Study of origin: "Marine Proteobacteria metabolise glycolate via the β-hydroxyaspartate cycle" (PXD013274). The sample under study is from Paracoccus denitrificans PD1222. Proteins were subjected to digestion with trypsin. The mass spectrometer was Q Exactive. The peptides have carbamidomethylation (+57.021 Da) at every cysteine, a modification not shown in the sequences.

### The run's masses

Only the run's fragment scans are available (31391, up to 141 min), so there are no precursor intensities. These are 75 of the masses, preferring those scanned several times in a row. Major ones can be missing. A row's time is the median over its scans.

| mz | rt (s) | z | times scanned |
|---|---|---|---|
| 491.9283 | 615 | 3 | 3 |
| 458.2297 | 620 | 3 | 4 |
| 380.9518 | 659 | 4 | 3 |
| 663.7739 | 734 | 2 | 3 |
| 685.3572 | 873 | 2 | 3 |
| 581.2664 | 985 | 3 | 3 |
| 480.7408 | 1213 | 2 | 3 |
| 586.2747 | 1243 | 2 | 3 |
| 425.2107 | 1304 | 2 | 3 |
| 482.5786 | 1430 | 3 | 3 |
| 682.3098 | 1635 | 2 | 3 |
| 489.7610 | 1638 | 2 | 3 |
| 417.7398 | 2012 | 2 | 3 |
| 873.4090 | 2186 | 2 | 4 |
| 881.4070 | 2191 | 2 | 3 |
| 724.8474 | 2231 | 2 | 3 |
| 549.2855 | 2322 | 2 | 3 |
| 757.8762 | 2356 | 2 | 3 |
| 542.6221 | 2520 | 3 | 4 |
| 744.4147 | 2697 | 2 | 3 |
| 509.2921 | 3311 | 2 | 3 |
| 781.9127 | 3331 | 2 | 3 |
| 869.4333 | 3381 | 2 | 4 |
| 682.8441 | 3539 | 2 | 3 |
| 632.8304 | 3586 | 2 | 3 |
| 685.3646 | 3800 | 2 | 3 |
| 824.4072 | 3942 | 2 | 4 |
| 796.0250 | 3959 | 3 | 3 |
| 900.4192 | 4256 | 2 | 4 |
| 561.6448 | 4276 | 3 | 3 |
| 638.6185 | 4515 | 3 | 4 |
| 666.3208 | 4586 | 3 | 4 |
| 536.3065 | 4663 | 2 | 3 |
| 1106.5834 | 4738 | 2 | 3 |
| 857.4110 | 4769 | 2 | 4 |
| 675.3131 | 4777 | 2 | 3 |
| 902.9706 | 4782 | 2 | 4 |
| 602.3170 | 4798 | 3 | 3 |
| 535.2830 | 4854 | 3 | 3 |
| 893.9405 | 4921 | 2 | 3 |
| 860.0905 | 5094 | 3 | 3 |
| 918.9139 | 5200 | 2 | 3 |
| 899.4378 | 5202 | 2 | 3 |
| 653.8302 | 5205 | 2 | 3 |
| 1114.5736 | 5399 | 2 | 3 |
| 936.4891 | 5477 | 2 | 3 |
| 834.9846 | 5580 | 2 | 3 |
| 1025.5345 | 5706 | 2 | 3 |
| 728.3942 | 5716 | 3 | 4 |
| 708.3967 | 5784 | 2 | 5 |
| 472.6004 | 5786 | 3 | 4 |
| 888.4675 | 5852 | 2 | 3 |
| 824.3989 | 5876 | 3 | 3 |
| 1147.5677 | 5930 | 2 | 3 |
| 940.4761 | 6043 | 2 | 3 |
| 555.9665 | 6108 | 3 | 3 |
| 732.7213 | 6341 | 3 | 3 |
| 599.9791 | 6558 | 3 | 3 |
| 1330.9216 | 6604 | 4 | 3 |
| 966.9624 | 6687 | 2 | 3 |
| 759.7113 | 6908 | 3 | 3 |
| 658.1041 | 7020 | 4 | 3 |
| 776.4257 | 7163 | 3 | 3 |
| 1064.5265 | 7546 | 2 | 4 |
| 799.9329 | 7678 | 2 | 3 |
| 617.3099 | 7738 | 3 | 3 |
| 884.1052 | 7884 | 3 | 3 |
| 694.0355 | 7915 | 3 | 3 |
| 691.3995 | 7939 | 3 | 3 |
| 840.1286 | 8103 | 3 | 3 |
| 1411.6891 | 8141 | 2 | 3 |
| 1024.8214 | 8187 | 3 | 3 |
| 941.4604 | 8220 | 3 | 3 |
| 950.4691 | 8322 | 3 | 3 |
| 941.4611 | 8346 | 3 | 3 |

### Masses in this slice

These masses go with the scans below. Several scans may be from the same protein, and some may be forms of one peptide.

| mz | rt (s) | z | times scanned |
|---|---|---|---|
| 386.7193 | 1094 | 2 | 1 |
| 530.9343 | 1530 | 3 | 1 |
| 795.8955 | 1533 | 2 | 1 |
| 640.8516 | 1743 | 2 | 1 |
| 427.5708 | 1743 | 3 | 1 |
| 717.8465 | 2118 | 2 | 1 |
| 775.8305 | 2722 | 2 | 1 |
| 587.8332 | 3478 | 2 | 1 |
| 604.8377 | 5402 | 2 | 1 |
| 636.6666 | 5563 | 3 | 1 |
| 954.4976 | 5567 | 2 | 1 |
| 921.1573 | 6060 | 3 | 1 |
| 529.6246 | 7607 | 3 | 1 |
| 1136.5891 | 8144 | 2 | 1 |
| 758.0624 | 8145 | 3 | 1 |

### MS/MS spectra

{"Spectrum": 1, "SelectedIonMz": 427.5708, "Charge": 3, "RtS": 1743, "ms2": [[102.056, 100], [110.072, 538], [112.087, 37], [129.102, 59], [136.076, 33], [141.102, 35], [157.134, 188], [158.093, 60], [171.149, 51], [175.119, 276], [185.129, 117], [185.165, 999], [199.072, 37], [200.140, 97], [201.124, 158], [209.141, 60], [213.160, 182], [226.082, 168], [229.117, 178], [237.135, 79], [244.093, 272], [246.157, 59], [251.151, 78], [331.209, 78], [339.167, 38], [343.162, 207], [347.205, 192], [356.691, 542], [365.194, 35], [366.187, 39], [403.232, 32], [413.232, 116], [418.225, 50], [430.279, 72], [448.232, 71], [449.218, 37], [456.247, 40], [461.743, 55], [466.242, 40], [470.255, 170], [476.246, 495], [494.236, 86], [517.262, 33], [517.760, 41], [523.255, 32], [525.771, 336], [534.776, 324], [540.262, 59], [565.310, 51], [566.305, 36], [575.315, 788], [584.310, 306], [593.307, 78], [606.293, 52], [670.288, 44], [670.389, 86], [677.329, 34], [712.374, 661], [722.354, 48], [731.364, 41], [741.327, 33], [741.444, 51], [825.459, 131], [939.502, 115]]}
Identified fragments:
175.119,y1 +R
246.157,y2 +A
347.205,y3 +T
476.246,y4 +E
575.315,y5 +V
712.374,y6 +H
356.691,y6²⁺
825.459,y7 +L
413.232,y7²⁺
939.502,y8 +N
470.255,y8²⁺
534.776,y9²⁺ +E
584.310,y10²⁺ +V
213.160,b2 +IV
456.247,b4 +EN
403.232,b7²⁺ +LHV
158.093,y1-NH3
461.743,y8-NH3²⁺
525.771,y9-H2O²⁺
185.165,a2
201.124,internal VE-CO
209.141,internal HV-CO
226.082,internal EN-H2O
229.117,internal VE
237.135,internal HV
244.093,internal EN
251.151,internal LH
343.162,internal VEN
365.194,internal NLH
494.236,internal ENLH
102.056,imm. E
110.072,imm. H
112.087,imm. R-NH3
First choice: IVENLHVETAR (very high)
Protein: Citryl-CoA lyase (Pden_0563, A1AZI1)

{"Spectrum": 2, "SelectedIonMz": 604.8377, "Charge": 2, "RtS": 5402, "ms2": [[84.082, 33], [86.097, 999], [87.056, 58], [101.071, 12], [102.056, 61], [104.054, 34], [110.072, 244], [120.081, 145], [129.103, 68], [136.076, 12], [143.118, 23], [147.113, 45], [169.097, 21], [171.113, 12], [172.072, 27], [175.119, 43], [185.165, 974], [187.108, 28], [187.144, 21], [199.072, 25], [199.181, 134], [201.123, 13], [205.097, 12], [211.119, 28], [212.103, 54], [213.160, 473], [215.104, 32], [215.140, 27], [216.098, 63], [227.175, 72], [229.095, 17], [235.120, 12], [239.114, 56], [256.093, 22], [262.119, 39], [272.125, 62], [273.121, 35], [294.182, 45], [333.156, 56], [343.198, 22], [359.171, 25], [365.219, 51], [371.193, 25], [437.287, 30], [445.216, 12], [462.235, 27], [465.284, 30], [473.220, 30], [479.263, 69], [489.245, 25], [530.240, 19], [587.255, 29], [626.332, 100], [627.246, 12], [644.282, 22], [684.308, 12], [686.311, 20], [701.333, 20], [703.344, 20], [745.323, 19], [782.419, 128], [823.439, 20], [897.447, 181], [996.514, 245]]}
Identified fragments:
147.113,y1 +K
294.182,y2 +F
365.219,y3 +A
479.263,y4 +N
626.332,y5 +F
782.419,y7 +GV
897.447,y8 +D
996.514,y9 +V
213.160,b2 +VI
129.103,y1-H2O
462.235,y4-NH3
185.165,a2
187.108,internal VD-CO
215.104,internal VD
262.119,internal FN
272.125,internal VDG
333.156,internal FNA
371.193,internal VDGV
84.082,imm. K-NH3
86.097,imm. L/I
87.056,imm. N
120.081,imm. F
First choice: VIVDGVFNAFK (very high)
Protein: Citryl-CoA lyase (Pden_0563, A1AZI1)

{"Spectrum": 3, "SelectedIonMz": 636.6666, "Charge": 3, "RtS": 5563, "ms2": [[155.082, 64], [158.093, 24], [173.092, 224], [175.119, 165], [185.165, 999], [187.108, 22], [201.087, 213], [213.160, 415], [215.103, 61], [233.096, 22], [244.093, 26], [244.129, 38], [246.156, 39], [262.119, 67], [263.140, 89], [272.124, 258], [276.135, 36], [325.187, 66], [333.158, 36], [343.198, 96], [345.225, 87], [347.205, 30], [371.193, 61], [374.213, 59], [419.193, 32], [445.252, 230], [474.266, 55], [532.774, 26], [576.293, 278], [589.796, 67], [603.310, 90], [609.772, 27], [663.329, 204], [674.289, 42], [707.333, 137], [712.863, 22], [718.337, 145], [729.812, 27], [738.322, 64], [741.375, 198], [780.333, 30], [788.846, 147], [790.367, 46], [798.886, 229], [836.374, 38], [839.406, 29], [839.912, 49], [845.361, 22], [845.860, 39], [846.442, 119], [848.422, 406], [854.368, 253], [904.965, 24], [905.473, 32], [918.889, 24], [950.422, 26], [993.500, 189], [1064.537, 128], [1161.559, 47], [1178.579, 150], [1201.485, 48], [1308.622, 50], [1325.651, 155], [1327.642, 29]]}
Relative to scan 2, the neutral mass is about 699.32 Da heavier. Shared peaks include that scan's b2. Shifted by that mass: scan 2's y2 to 993.500 (y8 here), y3 to 1064.537 (y9 here), y4 to 1178.579 (y10 here), y5 to 1325.651 (y11 here).
Identified fragments:
175.119,y1 +R
345.225,y3 +GL
474.266,y4 +E
603.310,y5 +E
718.337,y6 +D
993.500,y8 +FK
1064.537,y9 +A
532.774,y9²⁺
1178.579,y10 +N
589.796,y10²⁺
1325.651,y11 +F
663.329,y11²⁺
712.863,y12²⁺ +V
741.375,y13²⁺ +G
798.886,y14²⁺ +D
848.422,y15²⁺ +V
904.965,y16²⁺ +I
213.160,b2 +VI
158.093,y1-NH3
1161.559,y10-NH3
1308.622,y11-NH3
790.367,y14-NH3²⁺
839.912,y15-NH3²⁺
185.165,a2
187.108,internal VD-CO
215.103,internal VD
244.129,internal KD
262.119,internal FN
272.124,internal VDG
333.158,internal FNA
371.193,internal VDGV
419.193,internal DGVF
905.473,y16²⁺ isotope
First choice: VIVDGVFNAFKDEEGLR (very high)
Protein: Citryl-CoA lyase (Pden_0563, A1AZI1)

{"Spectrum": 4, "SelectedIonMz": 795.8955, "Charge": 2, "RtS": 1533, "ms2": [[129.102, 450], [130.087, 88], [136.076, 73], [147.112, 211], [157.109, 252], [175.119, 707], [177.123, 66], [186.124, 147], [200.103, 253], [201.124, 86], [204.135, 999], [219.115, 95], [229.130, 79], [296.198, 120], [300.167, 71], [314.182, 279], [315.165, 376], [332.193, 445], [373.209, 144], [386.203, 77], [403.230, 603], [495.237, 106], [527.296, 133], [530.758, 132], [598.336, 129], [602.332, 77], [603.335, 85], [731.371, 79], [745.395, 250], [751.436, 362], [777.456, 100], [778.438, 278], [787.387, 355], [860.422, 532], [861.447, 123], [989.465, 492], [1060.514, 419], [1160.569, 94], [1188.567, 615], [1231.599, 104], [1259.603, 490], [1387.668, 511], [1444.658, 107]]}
Identified fragments:
147.112,y1 +K
204.135,y2 +G
332.193,y3 +Q
403.230,y4 +A
602.332,y6 +AQ
731.371,y7 +E
527.296,b4
598.336,b5 +A
745.395,b6 +F
860.422,b7 +D
989.465,b8 +E
495.237,b8²⁺
1060.514,b9 +A
530.758,b9²⁺
1188.567,b10 +Q
1259.603,b11 +A
1387.668,b12 +Q
1444.658,b13 +G
129.102,y1-H2O
130.087,y1-NH3
186.124,y2-H2O
314.182,y3-H2O
315.165,y3-NH3
386.203,y4-NH3
1160.569,a10
787.387,prec-NH3²⁺
200.103,internal AQ
219.115,internal AF
First choice: RQIEAFDEAQAQGK (very high)
Protein: Citryl-CoA lyase (Pden_0563, A1AZI1)

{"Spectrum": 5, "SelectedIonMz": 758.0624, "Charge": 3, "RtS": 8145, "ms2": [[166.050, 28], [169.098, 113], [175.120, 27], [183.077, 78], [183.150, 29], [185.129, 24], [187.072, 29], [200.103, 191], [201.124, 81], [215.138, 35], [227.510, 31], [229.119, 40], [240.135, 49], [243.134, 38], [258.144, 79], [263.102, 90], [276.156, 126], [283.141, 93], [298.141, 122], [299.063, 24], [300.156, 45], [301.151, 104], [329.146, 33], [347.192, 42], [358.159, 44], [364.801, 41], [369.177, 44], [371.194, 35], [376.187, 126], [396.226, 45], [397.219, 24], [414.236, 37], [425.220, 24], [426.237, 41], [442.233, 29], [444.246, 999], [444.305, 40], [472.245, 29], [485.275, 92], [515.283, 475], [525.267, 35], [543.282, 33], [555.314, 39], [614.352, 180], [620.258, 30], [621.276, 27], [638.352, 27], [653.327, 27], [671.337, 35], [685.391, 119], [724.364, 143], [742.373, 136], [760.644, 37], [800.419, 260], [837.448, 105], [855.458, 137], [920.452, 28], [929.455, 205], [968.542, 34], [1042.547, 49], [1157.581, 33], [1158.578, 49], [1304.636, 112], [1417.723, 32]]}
Identified fragments:
276.156,y2 +EK
347.192,y3 +A
444.246,y4 +P
515.283,y5 +A
258.144,y5²⁺
614.352,y6 +V
685.391,y7 +A
800.419,y8 +D
929.455,y9 +E
1042.547,y10 +L
1304.636,y12 +FD
1417.723,y13 +I
200.103,b2 +AQ
301.151,b3 +T
414.236,b4 +L
485.275,b5 +A
671.337,b7 +AD
742.373,b8 +A
855.458,b9 +I
968.542,b10 +I
426.237,y4-H2O
183.077,b2-NH3
283.141,b3-H2O
396.226,b4-H2O
653.327,b7-H2O
724.364,b8-H2O
837.448,b9-H2O
169.098,internal AP
185.129,internal LA
187.072,internal AD
201.124,internal DL-CO
215.138,internal TL
229.119,internal DL
240.135,internal APA
243.134,internal LE
263.102,internal FD
298.141,internal PAE
300.156,internal DAI
329.146,internal AADA
358.159,internal DLE
369.177,internal APAE
371.194,internal LAAD
376.187,internal IFD
First choice: AQTLAADAIIFDLEDAVAPAEK (very high)
Protein: Citryl-CoA lyase (Pden_0563, A1AZI1)

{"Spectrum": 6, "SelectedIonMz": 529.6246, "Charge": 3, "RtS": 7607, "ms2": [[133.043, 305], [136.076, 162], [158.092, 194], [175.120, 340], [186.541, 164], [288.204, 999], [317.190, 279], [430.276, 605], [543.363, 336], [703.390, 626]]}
Identified fragments:
175.120,y1 +R
317.190,y3 +AA
430.276,y4 +L
543.363,y5 +L
703.390,y6 +C
158.092,y1-NH3
133.043,imm. C(cam)
First choice: LPMMAGLGLCLLAAR (high)
Protein: Citryl-CoA lyase (Pden_0563, A1AZI1)

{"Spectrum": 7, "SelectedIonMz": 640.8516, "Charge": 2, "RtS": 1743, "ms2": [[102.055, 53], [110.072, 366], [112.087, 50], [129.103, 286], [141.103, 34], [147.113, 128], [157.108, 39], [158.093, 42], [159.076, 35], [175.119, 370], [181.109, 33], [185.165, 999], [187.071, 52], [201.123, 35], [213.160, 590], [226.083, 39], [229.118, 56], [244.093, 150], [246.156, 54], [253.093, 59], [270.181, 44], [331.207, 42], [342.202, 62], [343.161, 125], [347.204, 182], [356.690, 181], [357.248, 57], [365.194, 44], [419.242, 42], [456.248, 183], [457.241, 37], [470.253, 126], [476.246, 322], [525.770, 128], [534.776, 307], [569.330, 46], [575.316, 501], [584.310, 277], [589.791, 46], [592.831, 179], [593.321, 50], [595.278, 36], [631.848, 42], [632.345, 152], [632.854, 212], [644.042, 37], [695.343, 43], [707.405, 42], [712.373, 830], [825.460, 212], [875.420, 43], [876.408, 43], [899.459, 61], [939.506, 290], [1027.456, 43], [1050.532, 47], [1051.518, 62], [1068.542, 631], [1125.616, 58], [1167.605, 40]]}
The same neutral mass as scan 1, at another charge and at about the same time. Shared peaks include that scan's y5, y6, y6²⁺, y7, y8, y8²⁺, y9²⁺ and y10²⁺.
Identified fragments:
175.119,y1 +R
246.156,y2 +A
347.204,y3 +T
476.246,y4 +E
575.316,y5 +V
712.373,y6 +H
356.690,y6²⁺
825.460,y7 +L
939.506,y8 +N
470.253,y8²⁺
1068.542,y9 +E
534.776,y9²⁺
1167.605,y10 +V
584.310,y10²⁺
213.160,b2 +IV
342.202,b3 +E
456.248,b4 +N
569.330,b5 +L
157.108,y1-H2O
158.093,y1-NH3
695.343,y6-NH3
1050.532,y9-H2O
1051.518,y9-NH3
525.770,y9-H2O²⁺
185.165,a2
631.848,prec-H2O²⁺
201.123,internal VE-CO
226.083,internal EN-H2O
229.118,internal VE
244.093,internal EN
343.161,internal VEN
365.194,internal NLH
102.055,imm. E
110.072,imm. H
112.087,imm. R-NH3
First choice: IVENLHVETAR (very high)
Protein: Citryl-CoA lyase (Pden_0563, A1AZI1)

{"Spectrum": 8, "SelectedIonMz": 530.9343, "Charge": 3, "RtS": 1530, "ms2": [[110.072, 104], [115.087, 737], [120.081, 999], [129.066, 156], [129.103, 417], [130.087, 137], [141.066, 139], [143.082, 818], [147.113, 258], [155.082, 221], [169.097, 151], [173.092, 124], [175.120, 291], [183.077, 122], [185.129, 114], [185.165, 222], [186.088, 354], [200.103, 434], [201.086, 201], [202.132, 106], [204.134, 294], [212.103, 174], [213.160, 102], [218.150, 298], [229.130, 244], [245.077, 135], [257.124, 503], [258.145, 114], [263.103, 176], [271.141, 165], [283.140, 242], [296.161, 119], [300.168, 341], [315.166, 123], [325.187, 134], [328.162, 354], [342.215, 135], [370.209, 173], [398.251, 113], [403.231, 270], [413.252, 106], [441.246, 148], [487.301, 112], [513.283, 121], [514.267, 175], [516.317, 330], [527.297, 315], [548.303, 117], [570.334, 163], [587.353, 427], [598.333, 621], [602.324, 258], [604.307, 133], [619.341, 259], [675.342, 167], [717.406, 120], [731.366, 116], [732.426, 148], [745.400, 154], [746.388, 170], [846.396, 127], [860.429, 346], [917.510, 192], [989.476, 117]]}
Same neutral mass as scan 4, in a different charge state and at about the same time. Shared peaks include scan 4's b6, b7, b8, y1, y2, y4, y6 and y7.
Identified fragments:
147.113,y1 +K
204.134,y2 +G
403.231,y4 +AQ
602.324,y6 +AQ
731.366,y7 +E
846.396,y8 +D
398.251,b3 +RQI
527.297,b4 +E
598.333,b5 +A
745.400,b6 +F
860.429,b7 +D
989.476,b8 +E
129.103,y1-H2O
130.087,y1-NH3
315.166,y3-NH3
514.267,y5-NH3
570.334,a5
717.406,a6
257.124,internal AQG
271.141,internal AQA
328.162,internal QAQ
120.081,imm. F
First choice: RQIEAFDEAQAQGK (very high)
Protein: Citryl-CoA lyase (Pden_0563, A1AZI1)

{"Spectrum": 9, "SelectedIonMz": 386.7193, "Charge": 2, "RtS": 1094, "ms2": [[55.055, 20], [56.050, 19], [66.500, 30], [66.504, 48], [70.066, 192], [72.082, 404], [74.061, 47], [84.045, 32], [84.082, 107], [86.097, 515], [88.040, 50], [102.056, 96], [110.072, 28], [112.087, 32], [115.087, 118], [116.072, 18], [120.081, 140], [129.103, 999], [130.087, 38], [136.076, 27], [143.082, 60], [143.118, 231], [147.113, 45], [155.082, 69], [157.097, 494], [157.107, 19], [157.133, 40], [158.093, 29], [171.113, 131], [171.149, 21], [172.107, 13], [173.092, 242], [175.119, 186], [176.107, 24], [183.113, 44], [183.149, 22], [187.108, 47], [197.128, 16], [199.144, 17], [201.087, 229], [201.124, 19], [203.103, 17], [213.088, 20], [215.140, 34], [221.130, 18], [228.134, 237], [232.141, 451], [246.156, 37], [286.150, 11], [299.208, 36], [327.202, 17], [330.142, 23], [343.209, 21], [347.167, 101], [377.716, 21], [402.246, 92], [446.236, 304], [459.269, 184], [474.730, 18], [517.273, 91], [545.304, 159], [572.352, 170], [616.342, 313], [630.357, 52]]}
Identified fragments:
175.119,y1 +R
232.141,y2 +G
347.167,y3 +D
446.236,y4 +V
545.304,y5 +V
616.342,y6 +A
157.097,b2 +GV
228.134,b3 +A
327.202,b4 +V
157.107,y1-H2O
158.093,y1-NH3
330.142,y3-NH3
129.103,a2
299.208,a4
377.716,prec-H2O²⁺
143.118,internal VA-CO
171.113,internal VA
171.149,internal VV-CO
199.144,internal VV
72.082,imm. V
88.040,imm. D
112.087,imm. R-NH3
First choice: GVAVVDGR (high)
Protein: Citryl-CoA lyase (Pden_0563, A1AZI1)

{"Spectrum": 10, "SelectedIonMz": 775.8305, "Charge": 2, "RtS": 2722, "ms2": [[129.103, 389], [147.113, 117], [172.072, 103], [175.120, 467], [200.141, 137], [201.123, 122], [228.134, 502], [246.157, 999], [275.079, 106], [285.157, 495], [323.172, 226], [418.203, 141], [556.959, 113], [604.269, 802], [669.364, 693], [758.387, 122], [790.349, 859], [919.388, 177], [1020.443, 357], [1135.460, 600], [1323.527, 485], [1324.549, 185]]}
Identified fragments:
175.120,y1 +R
246.157,y2 +A
418.203,y4 +GD
604.269,y6 +GE
790.349,y7 +W
919.388,y8 +E
1020.443,y9 +T
1135.460,y10 +D
1323.527,y12 +GM
228.134,b2 +IN
285.157,b3 +G
200.141,a2
172.072,internal NG
First choice: INGMDTEWGEGDAR (very high)
Protein: Citryl-CoA lyase (Pden_0563, A1AZI1)

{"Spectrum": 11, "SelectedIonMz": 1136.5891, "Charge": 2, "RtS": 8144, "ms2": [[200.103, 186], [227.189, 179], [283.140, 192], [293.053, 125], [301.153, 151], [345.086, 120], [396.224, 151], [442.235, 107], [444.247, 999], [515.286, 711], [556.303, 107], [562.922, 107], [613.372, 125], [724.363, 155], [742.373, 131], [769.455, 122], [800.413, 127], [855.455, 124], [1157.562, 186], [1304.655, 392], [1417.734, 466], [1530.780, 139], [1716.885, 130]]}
The same neutral mass as scan 5, in a different charge state and at about the same time. The peaks in common include that scan's b3, b8, b9, y4, y5, y8, y12 and y13.
Identified fragments:
444.247,y4
515.286,y5 +A
800.413,y8 +DAV
1157.562,y11 +DLE
1304.655,y12 +F
1417.734,y13 +I
1530.780,y14 +I
1716.885,y16 +DA
200.103,b2 +AQ
301.153,b3 +T
556.303,b6 +LAA
742.373,b8 +DA
855.455,b9 +I
283.140,b3-H2O
396.224,b4-H2O
724.363,b8-H2O
First choice: AQTLAADAIIFDLEDAVAPAEK (high)
Protein: Citryl-CoA lyase (Pden_0563, A1AZI1)

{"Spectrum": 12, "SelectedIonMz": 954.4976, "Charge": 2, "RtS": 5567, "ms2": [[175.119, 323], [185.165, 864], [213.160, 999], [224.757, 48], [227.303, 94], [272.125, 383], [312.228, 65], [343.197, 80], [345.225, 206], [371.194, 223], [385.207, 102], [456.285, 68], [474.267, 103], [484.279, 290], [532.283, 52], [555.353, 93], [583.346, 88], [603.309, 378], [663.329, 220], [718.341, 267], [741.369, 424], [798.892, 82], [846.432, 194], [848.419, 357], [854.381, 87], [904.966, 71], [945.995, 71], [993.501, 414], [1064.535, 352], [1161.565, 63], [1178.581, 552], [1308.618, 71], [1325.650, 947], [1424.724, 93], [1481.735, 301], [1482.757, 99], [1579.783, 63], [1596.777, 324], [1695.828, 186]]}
The same neutral mass as scan 3, in a different charge state and at about the same time. The peaks in common include scan 3's y9, y10, y11, y11²⁺, y13²⁺, y14²⁺, y15²⁺ and y16²⁺.
Identified fragments:
175.119,y1 +R
345.225,y3 +GL
474.267,y4 +E
603.309,y5 +E
718.341,y6 +D
846.432,y7 +K
993.501,y8 +F
1064.535,y9 +A
1178.581,y10 +N
1325.650,y11 +F
663.329,y11²⁺
1424.724,y12 +V
1481.735,y13 +G
741.369,y13²⁺
1596.777,y14 +D
798.892,y14²⁺
1695.828,y15 +V
848.419,y15²⁺
904.966,y16²⁺ +I
213.160,b2 +VI
312.228,b3 +V
484.279,b5 +DG
583.346,b6 +V
1161.565,y10-NH3
1308.618,y11-NH3
185.165,a2
456.285,a5
555.353,a6
945.995,prec-NH3²⁺
272.125,internal VDG
371.194,internal VDGV
385.207,internal IVDG
First choice: VIVDGVFNAFKDEEGLR (very high)
Protein: Citryl-CoA lyase (Pden_0563, A1AZI1)

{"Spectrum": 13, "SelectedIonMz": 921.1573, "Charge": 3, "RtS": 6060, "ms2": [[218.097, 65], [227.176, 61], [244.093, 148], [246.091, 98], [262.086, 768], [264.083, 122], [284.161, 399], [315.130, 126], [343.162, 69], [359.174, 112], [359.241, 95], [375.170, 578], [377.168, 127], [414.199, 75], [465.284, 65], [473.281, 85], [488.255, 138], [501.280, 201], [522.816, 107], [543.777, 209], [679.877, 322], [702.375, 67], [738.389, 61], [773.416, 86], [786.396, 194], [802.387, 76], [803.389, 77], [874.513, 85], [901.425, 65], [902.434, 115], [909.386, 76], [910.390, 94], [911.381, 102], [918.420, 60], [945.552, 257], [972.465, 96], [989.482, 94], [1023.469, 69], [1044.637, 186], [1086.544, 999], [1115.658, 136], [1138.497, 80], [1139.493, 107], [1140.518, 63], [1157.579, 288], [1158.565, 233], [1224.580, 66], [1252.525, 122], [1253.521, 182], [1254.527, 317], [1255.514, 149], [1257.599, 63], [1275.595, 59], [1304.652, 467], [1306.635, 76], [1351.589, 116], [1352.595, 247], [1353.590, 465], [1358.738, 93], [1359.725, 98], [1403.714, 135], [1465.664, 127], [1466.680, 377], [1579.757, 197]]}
Identified fragments:
359.241,y3 +LAR
702.375,y6 +EVD
773.416,y7 +A
989.482,y9 +SE
1086.544,y10 +P
543.777,y10²⁺
1157.579,y11 +A
1304.652,y12 +F
1403.714,y13 +V
465.284,b4
874.513,b8
945.552,b9 +A
473.281,b9²⁺
1044.637,b10 +V
522.816,b10²⁺
1115.658,b11 +A
1358.738,b13 +NE
679.877,b13²⁺
972.465,y9-NH3
315.130,internal ANE
343.162,internal NEV
414.199,internal VANE
First choice: TLIHPAQLAVANEVFAPSEAEVDLAR (very high)
Protein: Citryl-CoA lyase (Pden_0563, A1AZI1)
Probable second peptide in the scan: NMITGAAQM[Oxidation]DGAILVVNAADGPMPQTR (3+), giving b2 246.091, b3 359.174, y4 501.280, y7 786.396, y8 901.425

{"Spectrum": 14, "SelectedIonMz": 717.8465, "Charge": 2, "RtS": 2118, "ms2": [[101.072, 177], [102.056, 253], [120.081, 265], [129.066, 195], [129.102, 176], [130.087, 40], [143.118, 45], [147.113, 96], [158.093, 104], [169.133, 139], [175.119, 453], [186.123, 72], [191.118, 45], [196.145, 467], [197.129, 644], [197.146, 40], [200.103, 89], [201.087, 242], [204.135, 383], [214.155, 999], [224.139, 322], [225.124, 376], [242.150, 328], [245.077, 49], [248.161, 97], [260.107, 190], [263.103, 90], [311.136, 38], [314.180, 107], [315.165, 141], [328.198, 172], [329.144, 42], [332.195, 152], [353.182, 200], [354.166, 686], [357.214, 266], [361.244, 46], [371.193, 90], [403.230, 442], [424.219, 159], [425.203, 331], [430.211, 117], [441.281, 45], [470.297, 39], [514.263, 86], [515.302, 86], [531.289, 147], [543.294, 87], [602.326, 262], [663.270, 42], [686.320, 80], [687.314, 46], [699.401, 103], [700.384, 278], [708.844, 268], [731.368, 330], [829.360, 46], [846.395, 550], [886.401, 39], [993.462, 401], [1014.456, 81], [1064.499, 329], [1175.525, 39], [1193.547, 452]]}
Compared with scan 4, the neutral mass is about 156.10 Da lighter. Shared peaks include that scan's y1, y2, y3, y4, y6 and y7. Moved by the same mass: that scan's b4 to 371.193 (b3 here).
Identified fragments:
147.113,y1 +K
204.135,y2 +G
332.195,y3 +Q
403.230,y4 +A
531.289,y5 +Q
602.326,y6 +A
731.368,y7 +E
846.395,y8 +D
993.462,y9 +F
1064.499,y10 +A
1193.547,y11 +E
242.150,b2 +QI
371.193,b3 +E
129.102,y1-H2O
130.087,y1-NH3
186.123,y2-H2O
314.180,y3-H2O
315.165,y3-NH3
514.263,y5-NH3
1175.525,y11-H2O
224.139,b2-H2O
225.124,b2-NH3
353.182,b3-H2O
354.166,b3-NH3
424.219,b4-H2O
425.203,b4-NH3
686.320,b6-H2O
886.401,b8-H2O
1014.456,b9-H2O
101.072,a1
214.155,a2
708.844,prec-H2O²⁺
200.103,internal AQ
201.087,internal EA
245.077,internal DE
263.103,internal FD
311.136,internal EAQ-H2O
329.144,internal EAQ
102.056,imm. E
120.081,imm. F
First choice: QIEAFDEAQAQGK (very high)
Protein: Citryl-CoA lyase (Pden_0563, A1AZI1)

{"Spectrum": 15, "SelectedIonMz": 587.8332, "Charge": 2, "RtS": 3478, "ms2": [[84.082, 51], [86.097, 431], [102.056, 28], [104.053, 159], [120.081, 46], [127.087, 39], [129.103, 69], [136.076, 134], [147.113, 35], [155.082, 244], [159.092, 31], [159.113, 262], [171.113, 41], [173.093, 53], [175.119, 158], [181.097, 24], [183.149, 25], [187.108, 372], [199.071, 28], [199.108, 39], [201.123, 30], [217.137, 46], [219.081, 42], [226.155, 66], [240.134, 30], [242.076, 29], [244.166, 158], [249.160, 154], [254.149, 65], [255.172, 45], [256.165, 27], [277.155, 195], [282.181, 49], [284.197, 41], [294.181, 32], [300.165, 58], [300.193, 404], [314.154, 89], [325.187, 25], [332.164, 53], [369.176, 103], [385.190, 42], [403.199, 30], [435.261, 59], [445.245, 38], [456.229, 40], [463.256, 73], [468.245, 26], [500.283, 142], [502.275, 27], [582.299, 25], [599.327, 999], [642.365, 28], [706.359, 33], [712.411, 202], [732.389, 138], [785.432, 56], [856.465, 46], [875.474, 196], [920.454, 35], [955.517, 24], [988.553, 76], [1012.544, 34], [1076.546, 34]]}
Identified fragments:
175.119,y1 +R
502.275,y5
599.327,y6 +P
300.165,y6²⁺
712.411,y7 +I
875.474,y8 +Y
988.553,y9 +L
187.108,b2 +SV
300.193,b3 +L
463.256,b4 +Y
582.299,y6-NH3
282.181,b3-H2O
445.245,b4-H2O
159.113,a2
435.261,a4
240.134,internal PAA
249.160,internal LY-CO
277.155,internal LY
86.097,imm. L/I
136.076,imm. Y
First choice: SVLYIPAANAR (very high)
Protein: Citryl-CoA lyase (Pden_0563, A1AZI1)

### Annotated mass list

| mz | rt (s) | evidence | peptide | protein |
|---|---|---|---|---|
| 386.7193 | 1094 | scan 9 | GVAVVDGR | Citryl-CoA lyase (A1AZI1) |
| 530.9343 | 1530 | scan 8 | RQIEAFDEAQAQGK | Citryl-CoA lyase (A1AZI1) |
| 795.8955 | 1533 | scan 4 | RQIEAFDEAQAQGK | Citryl-CoA lyase (A1AZI1) |
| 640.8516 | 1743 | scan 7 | IVENLHVETAR | Citryl-CoA lyase (A1AZI1) |
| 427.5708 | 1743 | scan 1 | IVENLHVETAR | Citryl-CoA lyase (A1AZI1) |
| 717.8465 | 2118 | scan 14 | QIEAFDEAQAQGK | Citryl-CoA lyase (A1AZI1) |
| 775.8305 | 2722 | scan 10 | INGMDTEWGEGDAR | Citryl-CoA lyase (A1AZI1) |
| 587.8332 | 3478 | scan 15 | SVLYIPAANAR | Citryl-CoA lyase (A1AZI1) |
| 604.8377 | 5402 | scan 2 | VIVDGVFNAFK | Citryl-CoA lyase (A1AZI1) |
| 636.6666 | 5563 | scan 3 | VIVDGVFNAFKDEEGLR | Citryl-CoA lyase (A1AZI1) |
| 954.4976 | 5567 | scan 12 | VIVDGVFNAFKDEEGLR | Citryl-CoA lyase (A1AZI1) |
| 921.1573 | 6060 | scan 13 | TLIHPAQLAVANEVFAPSEAEVDLAR | Citryl-CoA lyase (A1AZI1) |
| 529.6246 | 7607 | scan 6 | LPMMAGLGLCLLAAR | Citryl-CoA lyase (A1AZI1) |
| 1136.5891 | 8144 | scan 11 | AQTLAADAIIFDLEDAVAPAEK | Citryl-CoA lyase (A1AZI1) |
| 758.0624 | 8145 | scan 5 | AQTLAADAIIFDLEDAVAPAEK | Citryl-CoA lyase (A1AZI1) |

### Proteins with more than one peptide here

- Scans 1, 2, 3, 4, 5, 6, 7, 8, 9, 10, 11, 12, 13, 14 and 15: 11 peptides of Citryl-CoA lyase (Pden_0563, A1AZI1). These scans cover residues 7-17, 22-43, 67-80, 157-171, 176-192 and 207-265 of its 279 residues.